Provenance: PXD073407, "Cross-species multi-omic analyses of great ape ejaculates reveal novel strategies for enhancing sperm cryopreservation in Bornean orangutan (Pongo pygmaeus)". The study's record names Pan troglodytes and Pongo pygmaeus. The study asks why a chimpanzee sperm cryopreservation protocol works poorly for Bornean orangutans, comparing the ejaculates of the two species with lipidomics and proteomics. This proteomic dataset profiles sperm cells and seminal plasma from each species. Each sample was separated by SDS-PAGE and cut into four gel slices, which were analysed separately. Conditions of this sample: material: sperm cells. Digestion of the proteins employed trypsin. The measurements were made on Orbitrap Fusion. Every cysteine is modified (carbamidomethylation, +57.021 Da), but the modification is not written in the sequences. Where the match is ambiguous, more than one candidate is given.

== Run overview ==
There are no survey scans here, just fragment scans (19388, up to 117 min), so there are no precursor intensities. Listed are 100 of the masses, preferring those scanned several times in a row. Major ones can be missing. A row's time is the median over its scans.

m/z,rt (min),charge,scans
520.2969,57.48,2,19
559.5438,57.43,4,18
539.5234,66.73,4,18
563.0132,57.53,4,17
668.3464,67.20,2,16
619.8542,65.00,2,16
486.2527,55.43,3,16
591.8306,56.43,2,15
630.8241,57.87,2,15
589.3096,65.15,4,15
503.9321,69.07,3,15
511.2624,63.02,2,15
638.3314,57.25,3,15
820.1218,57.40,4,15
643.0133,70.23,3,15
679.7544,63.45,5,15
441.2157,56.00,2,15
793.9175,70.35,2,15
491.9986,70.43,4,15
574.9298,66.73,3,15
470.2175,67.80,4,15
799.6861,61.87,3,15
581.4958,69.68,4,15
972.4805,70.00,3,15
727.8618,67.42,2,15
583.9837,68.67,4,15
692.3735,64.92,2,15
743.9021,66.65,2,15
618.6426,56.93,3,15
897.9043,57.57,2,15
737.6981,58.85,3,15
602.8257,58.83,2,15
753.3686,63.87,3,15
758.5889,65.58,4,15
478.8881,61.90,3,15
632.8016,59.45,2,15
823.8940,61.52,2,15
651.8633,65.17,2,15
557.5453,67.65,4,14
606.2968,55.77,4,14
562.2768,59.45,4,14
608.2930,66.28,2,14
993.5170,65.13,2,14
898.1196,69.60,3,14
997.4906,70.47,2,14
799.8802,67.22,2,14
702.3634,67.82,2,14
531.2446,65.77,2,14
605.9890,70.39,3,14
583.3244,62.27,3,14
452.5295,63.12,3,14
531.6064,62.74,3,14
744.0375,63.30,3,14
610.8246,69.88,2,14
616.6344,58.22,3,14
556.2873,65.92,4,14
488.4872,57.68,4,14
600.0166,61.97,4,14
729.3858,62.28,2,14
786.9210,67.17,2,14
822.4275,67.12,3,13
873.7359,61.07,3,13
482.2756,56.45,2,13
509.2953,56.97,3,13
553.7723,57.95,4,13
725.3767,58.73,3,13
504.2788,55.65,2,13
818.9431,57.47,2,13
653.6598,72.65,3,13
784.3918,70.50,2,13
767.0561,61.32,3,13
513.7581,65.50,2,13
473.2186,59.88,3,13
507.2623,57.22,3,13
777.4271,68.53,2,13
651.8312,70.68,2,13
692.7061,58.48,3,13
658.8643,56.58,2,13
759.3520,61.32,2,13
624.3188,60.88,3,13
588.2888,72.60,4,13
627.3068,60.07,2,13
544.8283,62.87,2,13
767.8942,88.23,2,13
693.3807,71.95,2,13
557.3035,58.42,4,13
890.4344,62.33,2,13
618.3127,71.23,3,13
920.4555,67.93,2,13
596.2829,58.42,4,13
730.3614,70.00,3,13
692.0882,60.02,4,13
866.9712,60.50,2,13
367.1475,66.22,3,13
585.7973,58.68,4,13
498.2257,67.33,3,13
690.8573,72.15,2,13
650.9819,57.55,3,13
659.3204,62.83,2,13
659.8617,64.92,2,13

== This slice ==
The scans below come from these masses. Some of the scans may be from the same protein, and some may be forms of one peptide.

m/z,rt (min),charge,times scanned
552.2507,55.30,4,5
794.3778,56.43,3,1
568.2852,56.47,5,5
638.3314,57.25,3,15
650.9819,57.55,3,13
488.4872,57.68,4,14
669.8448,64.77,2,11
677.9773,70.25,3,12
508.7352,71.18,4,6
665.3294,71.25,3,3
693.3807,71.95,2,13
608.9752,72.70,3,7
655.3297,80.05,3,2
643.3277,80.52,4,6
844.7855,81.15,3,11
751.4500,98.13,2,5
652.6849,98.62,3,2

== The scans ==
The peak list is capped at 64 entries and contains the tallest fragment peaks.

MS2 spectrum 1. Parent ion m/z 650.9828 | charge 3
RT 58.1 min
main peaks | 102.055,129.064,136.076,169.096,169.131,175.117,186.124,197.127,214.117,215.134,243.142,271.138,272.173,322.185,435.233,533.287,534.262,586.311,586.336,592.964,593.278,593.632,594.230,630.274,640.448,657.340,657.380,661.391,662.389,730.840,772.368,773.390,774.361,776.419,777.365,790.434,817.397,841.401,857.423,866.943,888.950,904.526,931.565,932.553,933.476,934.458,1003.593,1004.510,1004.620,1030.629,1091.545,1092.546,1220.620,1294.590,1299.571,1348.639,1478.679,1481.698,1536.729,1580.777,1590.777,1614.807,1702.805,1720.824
Assignment: SSPVVIDASTAIDAPSNLR with a potassium ion in place of a proton (+37.956 Da); the site is not settled
Confidence: 0.35
Alternative assignments: -
Protein: Fibronectin (FN1, A0A6D2WFV4), if the peptide is right
Assignments: 175.117: y1, 586.336: y5, 657.380: y6, 1481.698: y14, 1580.777: y15, 888.950: y17^2, 1294.590: b13

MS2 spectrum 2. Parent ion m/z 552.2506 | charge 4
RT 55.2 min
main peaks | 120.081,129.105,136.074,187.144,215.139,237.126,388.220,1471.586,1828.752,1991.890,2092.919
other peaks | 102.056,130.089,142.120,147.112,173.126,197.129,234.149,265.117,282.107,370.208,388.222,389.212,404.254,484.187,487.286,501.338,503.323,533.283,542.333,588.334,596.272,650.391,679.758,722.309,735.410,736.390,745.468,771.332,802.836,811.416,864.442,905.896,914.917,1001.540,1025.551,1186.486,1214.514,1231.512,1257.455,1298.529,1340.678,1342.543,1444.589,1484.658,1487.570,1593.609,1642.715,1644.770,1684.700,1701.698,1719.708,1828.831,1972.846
Assignment: no confident match

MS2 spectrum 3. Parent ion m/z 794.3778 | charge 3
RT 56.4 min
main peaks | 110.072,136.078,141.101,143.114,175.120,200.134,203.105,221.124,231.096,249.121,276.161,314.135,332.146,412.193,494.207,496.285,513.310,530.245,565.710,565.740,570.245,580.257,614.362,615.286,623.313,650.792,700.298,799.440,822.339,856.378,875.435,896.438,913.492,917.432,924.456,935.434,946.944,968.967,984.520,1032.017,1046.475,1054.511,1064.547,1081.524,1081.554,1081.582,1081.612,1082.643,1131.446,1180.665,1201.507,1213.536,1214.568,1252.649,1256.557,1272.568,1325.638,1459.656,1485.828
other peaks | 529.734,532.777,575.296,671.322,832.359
Assignment: TETITGFQVDAVPANGQTPIQR with a calcium ion in place of two protons (+37.947 Da); the site is not settled
Confidence: 0.90
Alternative assignments: -
Protein: Fibronectin (FN1, A0A6D2WFV4)
Assignments: 175.120: y1, 513.310: y4, 614.362: y5, 799.440: y7, 913.492: y8, 984.520: y9, 1081.582: y10, 1180.665: y11, 968.967: y18^2, 231.096: b2, 332.146: b3, 1201.507: b11, 496.285: y4-17, 1064.547: y10-17, 532.777: y10-17^2, 314.135: b3-18, 203.105: a2

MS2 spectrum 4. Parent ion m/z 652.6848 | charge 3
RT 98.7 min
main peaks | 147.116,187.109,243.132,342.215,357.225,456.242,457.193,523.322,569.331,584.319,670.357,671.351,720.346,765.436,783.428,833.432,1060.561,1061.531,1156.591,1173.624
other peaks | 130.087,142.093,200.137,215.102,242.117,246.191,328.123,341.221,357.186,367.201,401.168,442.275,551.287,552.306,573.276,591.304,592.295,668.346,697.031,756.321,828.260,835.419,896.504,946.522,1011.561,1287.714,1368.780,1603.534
Assignment: DVGGLEVLINLLETDEVK
Confidence: 0.90
Alternative assignments: -
Protein: Outer dynein arm-docking complex subunit 2 (ODAD2, H2R7R5)
Assignments: 147.116: y1, 591.304: y5, 720.346: y6, 833.432: y7, 946.522: y8, 1060.561: y9, 1173.624: y10, 215.102: b2, 670.357: b7, 783.428: b8, 896.504: b9, 130.087: y1-17, 1368.780: y12-17, 187.109: a2, 341.221: internal-LIN

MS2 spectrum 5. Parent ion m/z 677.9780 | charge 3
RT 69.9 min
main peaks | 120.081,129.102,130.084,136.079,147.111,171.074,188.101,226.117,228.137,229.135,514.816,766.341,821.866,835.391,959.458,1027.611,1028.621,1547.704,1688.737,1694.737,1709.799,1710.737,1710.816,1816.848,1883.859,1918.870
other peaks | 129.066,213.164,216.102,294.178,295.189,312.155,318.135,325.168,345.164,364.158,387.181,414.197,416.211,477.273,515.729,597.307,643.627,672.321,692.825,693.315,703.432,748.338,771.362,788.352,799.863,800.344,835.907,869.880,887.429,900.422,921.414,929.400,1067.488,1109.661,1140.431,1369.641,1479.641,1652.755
Assignment: unassigned

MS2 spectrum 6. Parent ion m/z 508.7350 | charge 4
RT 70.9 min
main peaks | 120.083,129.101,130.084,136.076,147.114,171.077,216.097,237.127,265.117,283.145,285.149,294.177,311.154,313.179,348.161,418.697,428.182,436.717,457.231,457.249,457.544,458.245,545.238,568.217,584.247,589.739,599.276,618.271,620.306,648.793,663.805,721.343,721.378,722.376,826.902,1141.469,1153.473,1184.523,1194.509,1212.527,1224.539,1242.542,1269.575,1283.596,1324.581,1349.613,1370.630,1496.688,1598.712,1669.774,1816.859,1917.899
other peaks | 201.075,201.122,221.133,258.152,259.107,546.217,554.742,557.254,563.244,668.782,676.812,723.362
Assignment: unassigned

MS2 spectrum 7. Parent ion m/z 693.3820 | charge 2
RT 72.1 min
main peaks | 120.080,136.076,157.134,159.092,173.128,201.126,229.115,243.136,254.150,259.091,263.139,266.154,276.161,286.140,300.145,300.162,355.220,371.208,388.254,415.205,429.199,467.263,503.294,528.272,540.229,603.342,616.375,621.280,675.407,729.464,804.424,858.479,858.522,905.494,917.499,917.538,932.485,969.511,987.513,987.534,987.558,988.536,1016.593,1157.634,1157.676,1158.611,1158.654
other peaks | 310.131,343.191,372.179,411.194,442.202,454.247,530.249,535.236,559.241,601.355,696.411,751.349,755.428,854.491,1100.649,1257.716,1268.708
Assignment: VEGLEELINLTR
Confidence: 0.99
Alternative assignments: -
Protein: Leucine-rich repeat and coiled-coil domain-containing protein 1 (LRRCC1, H2QWD0)
Assignments: 503.294: y4, 616.375: y5, 729.464: y6, 987.558: y8, 1100.649: y9, 1157.634: y10, 229.115: b2, 286.140: b3, 528.272: b5, 1268.708: y11-18, 201.126: a2, 372.179: internal-LEE, 429.199: internal-EGLE

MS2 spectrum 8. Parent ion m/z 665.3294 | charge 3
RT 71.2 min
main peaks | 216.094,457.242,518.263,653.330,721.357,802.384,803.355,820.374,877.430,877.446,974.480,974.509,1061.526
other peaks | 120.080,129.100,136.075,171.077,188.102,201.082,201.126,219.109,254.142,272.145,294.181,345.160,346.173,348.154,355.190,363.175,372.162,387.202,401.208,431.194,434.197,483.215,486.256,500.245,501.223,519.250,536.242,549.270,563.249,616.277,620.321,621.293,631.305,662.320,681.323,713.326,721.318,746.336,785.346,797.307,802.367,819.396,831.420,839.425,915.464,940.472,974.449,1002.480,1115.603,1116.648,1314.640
Assignment: NTFAEVTGLSPGVTYYFK
Confidence: 0.99
Alternative assignments: -
Protein: Fibronectin (FN1, A0A6D2WFV4)
Assignments: 294.181: y2, 457.242: y3, 721.357: y5, 877.446: y7, 974.509: y8, 1061.526: y9, 940.472: y17^2, 216.094: b2, 434.197: b4, 563.249: b5, 662.320: b6, 820.374: b8, 129.100: y1-18, 345.160: b3-18, 746.336: b7-17, 802.367: b8-18, 803.355: b8-17, 915.464: b9-18, 1002.480: b10-18, 188.102: a2, 348.154: internal-FAE, 518.263: internal-PGVTY, 681.323: internal-PGVTYY, 120.080: immonium F, 136.075: immonium Y

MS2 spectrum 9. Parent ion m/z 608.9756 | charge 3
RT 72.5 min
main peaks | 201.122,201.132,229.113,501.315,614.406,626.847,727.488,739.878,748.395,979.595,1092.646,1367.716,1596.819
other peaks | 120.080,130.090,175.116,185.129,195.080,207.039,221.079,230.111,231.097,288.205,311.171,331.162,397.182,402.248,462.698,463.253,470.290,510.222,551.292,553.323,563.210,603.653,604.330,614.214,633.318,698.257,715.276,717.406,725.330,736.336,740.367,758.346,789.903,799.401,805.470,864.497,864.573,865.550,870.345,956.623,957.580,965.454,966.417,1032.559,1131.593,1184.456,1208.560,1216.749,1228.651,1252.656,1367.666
Assignment: DLTQDCLDHLLVNLR
Confidence: 0.99
Alternative assignments: -
Protein: Adenylate kinase 7 (AK7, H2Q8W3)
Assignments: 175.116: y1, 288.205: y2, 402.248: y3, 501.315: y4, 614.406: y5, 727.488: y6, 1092.646: y9, 626.847: y10^2, 1367.716: y11, 748.395: y12^2, 1596.819: y13, 739.878: y12-17^2, 789.903: y13-18^2, 715.276: b6-18, 201.122: a2

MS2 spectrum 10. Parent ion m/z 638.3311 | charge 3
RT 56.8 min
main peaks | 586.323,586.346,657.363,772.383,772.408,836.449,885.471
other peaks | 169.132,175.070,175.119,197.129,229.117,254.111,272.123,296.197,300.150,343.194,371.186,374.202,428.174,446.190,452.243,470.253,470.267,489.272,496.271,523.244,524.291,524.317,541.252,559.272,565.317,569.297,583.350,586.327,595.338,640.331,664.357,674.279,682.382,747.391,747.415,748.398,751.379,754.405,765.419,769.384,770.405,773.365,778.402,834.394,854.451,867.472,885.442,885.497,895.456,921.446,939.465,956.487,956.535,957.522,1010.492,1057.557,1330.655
Assignment: SSPVVIDASTAIDAPSNLR
Confidence: 0.99
Alternative assignments: -
Protein: Fibronectin (FN1, A0A6D2WFV4)
Assignments: 175.119: y1, 489.272: y4, 586.327: y5, 657.363: y6, 772.383: y7, 885.471: y8, 1057.557: y10, 1330.655: y13, 175.070: b2, 272.123: b3, 371.186: b4, 470.267: b5, 583.350: b6, 569.297: y5-17, 640.331: y6-17, 867.472: y8-18, 470.253: y9-17^2, 254.111: b3-18, 452.243: b5-18, 751.379: b8-18, 939.465: b10-18, 1010.492: b11-18, 343.194: a4, 169.132: internal-PV-28, 197.129: internal-PV, 229.117: internal-ID, 296.197: internal-PVV, 595.338: internal-PVVIDA

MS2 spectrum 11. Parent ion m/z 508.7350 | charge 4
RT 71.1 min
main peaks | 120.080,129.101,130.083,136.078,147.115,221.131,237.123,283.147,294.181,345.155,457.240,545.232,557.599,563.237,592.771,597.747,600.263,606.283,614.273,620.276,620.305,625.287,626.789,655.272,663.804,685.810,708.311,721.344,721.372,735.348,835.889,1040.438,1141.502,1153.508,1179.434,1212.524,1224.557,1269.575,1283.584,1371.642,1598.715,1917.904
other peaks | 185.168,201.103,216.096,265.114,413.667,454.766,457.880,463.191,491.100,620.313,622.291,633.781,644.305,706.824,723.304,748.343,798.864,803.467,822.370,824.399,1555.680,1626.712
Assignment: no confident match

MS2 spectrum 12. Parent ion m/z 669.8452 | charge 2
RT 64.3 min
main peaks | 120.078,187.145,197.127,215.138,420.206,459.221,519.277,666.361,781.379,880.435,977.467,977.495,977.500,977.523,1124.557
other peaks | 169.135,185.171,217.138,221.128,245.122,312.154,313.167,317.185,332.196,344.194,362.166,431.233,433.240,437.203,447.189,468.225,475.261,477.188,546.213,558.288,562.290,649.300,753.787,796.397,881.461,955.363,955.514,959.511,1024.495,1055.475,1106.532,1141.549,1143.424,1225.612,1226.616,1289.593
Assignment: ITFPVDFVTGDK
Confidence: 0.99
Alternative assignments: -
Protein: Phosphoglycerate kinase (CK820_G0007374, A0A2J8P0U4)
Assignments: 420.206: y4, 519.277: y5, 781.379: y7, 880.435: y8, 977.495: y9, 1124.557: y10, 1225.612: y11, 215.138: b2, 1106.532: y10-18, 197.127: b2-18, 344.194: b3-18, 187.145: a2, 312.154: internal-PVD, 459.221: internal-FPVD, 558.288: internal-PVDFV, 120.078: immonium F

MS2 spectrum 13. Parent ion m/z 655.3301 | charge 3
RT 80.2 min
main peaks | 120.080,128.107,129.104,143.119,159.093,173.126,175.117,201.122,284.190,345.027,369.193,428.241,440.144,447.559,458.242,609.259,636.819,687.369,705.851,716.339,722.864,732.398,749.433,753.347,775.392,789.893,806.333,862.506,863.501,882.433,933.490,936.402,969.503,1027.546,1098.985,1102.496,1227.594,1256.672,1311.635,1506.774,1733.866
Assignment: VTWAPPPSIDLTNFLVR and a calcium ion in place of two protons (+37.947 Da), position not fixed by the fragments
Confidence: 0.40
Alternative assignments: -
Protein: Fibronectin (FN1, A0A6D2WFV4), if the peptide is right
Assignments: 175.117: y1, 749.433: y6, 862.506: y7, 1506.774: y13, 882.433: y15^2, 201.122: b2, 458.242: b4, 1102.496: b10, 732.398: y6-17, 369.193: b3-18, 173.126: a2, 120.080: immonium F, 159.093: immonium W

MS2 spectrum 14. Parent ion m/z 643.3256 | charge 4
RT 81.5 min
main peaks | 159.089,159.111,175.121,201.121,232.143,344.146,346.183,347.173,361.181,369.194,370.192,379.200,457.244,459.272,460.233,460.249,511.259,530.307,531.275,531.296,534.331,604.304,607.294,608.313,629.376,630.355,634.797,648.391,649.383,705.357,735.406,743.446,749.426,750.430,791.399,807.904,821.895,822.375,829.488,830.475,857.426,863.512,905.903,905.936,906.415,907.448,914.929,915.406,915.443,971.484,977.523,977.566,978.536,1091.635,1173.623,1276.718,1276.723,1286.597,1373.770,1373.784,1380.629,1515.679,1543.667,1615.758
Assignment: NSITLTNLTPGTEYVVSIVALNGR and a calcium ion in place of two protons (+37.947 Da), position not fixed by the fragments
Confidence: 0.40
Alternative assignments: -
Protein: Fibronectin (FN1, A0A6D2WFV4), if the peptide is right
Assignments: 175.121: y1, 232.143: y2, 346.183: y3, 459.272: y4, 530.307: y5, 629.376: y6, 829.488: y8, 857.426: y16^2, 630.355: b6, 1380.629: b13, 1543.667: b14

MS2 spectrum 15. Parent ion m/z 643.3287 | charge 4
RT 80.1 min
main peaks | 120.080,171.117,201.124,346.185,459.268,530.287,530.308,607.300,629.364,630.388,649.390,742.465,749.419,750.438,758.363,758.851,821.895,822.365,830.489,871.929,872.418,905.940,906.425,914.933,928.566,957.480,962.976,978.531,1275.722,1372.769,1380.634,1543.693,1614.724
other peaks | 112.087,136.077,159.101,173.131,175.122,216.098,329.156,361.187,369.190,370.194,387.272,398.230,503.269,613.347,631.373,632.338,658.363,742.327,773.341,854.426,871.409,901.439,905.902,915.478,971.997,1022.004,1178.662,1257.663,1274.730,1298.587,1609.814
Assignment: NSITLTNLTPGTEYVVSIVALNGR with a calcium ion in place of two protons (+37.947 Da); the site is not settled
Confidence: 0.40
Alternative assignments: -
Protein: Fibronectin (FN1, A0A6D2WFV4), if the peptide is right
Assignments: 175.122: y1, 346.185: y3, 459.268: y4, 530.308: y5, 629.364: y6, 742.465: y7, 928.566: y9, 758.363: y14^2, 1380.634: b13, 1543.693: b14, 329.156: y3-17, 112.087: immonium R-17, 136.077: immonium Y

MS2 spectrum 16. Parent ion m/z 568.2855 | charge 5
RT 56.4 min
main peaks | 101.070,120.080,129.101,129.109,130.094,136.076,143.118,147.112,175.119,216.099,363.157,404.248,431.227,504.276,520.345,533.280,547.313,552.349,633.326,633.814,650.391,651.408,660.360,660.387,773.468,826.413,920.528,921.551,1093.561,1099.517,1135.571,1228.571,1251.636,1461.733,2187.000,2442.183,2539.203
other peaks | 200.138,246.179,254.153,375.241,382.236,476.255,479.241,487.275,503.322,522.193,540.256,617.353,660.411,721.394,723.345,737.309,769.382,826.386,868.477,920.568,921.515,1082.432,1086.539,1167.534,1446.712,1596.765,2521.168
Assignment: unknown

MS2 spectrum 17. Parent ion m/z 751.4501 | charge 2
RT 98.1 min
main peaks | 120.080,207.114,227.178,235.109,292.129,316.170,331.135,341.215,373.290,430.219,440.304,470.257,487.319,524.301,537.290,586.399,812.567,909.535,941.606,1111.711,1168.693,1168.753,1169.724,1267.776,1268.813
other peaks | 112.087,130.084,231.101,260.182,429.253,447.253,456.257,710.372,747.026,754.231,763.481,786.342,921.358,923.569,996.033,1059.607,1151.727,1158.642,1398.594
Assignment: SFVGGLELIVNLLK
Confidence: 0.99
Alternative assignments: -
Protein: Outer dynein arm-docking complex subunit 2 (ODAD2, H2R7R5)
Assignments: 487.319: y4, 586.399: y5, 812.567: y7, 941.606: y8, 1111.711: y10, 1168.753: y11, 1267.776: y12, 235.109: b2, 130.084: y1-17, 316.170: b3-18, 207.114: a2, 227.178: internal-LI, 120.080: immonium F

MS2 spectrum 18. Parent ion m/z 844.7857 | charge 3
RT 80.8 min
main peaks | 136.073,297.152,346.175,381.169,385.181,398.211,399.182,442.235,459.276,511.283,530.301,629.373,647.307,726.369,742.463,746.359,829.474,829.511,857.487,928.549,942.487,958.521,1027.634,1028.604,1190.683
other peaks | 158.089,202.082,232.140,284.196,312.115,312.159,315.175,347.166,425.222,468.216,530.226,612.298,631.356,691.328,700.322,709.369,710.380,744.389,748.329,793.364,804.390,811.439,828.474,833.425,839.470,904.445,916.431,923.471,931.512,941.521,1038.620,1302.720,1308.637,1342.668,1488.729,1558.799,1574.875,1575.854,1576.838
Assignment: NSITLTNLTPGTEYVVSIVALNGR
Confidence: 0.99
Alternative assignments: -
Protein: Fibronectin (FN1, A0A6D2WFV4)
Assignments: 232.140: y2, 459.276: y4, 530.301: y5, 629.373: y6, 742.463: y7, 829.474: y8, 928.549: y9, 1027.634: y10, 1190.683: y11, 1574.875: y15, 202.082: b2, 744.389: b7, 857.487: b8, 958.521: b9, 1342.668: b13, 158.089: y1-17, 442.235: y4-17, 1302.720: y12-17, 297.152: b3-18, 398.211: b4-18, 399.182: b4-17, 511.283: b5-18, 726.369: b7-18, 839.470: b8-18, 1488.729: b14-17, 284.196: internal-IVA, 647.307: internal-PGTEYV, 136.073: immonium Y

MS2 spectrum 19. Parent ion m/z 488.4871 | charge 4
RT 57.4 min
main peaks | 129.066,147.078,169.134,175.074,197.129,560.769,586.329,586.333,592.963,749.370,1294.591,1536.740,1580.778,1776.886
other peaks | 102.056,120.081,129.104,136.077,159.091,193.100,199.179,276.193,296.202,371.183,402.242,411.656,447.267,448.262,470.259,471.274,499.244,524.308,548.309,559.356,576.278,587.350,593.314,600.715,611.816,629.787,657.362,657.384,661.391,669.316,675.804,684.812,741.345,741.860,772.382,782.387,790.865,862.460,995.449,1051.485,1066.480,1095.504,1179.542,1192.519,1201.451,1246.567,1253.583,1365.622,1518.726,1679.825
Assignment: none found

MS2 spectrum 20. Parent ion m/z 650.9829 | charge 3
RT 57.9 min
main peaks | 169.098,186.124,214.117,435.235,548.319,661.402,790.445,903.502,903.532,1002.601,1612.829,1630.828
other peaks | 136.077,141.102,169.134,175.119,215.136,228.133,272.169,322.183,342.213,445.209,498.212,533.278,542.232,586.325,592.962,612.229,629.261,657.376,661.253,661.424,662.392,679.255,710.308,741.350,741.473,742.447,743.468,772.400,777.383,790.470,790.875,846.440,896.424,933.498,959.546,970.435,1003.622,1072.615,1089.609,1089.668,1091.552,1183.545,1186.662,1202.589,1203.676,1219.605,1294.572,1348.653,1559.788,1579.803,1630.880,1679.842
Assignment: SSPVVIDASTAIDAPSNLR + a calcium ion in place of two protons (+37.947 Da) (site open)
Confidence: 0.40
Alternative assignments: -
Protein: Fibronectin (FN1, A0A6D2WFV4), if the peptide is right
Assignments: 175.119: y1, 586.325: y5, 657.376: y6, 772.400: y7, 741.350: y14^2, 790.875: y15^2, 1679.842: y16, 592.962: y17^3, 1294.572: b13

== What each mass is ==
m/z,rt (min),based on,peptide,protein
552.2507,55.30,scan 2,unknown,-
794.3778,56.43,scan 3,"TETITGFQVDAVPANGQTPIQR plus a calcium ion in place of two protons (+37.947 Da), site not determined",FN1
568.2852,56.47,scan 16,unknown,-
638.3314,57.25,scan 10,SSPVVIDASTAIDAPSNLR,FN1
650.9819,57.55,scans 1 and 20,"SSPVVIDASTAIDAPSNLR plus a calcium ion in place of two protons (+37.947 Da), site not determined (only a guess)","FN1, if the peptide is right"
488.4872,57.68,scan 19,unknown,-
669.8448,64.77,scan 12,ITFPVDFVTGDK,Phosphoglycerate kinase (A0A2J8P0U4)
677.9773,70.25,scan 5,unknown,-
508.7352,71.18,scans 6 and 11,unknown,-
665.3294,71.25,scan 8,NTFAEVTGLSPGVTYYFK,FN1
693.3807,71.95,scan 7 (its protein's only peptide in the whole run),VEGLEELINLTR,LRRCC1 (rests on one peptide)
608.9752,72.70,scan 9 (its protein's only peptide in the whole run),DLTQDCLDHLLVNLR,AK7 (rests on one peptide)
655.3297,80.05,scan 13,VTWAPPPSIDLTNFLVR with a calcium ion in place of two protons (+37.947 Da); the site is not settled (only a guess),"FN1, if the peptide is right"
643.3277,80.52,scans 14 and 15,NSITLTNLTPGTEYVVSIVALNGR with a calcium ion in place of two protons (+37.947 Da); the site is not settled (only a guess),"FN1, if the peptide is right"
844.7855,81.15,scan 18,NSITLTNLTPGTEYVVSIVALNGR,FN1
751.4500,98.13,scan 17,SFVGGLELIVNLLK,ODAD2
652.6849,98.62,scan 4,DVGGLEVLINLLETDEVK,ODAD2

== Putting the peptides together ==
- Scans 3, 8, 10 and 18: 4 peptides of Fibronectin (FN1, A0A6D2WFV4). These scans cover residues 959-976, 1502-1525, 1929-1950 and 1983-2001 of its 2477 residues. Scans 1, 13, 14, 15 and 20 may belong here too.
- Scans 4 and 17: 2 peptides of Outer dynein arm-docking complex subunit 2 (ODAD2, H2R7R5). These scans cover residues 452-469 and 838-851 of its 1004 residues.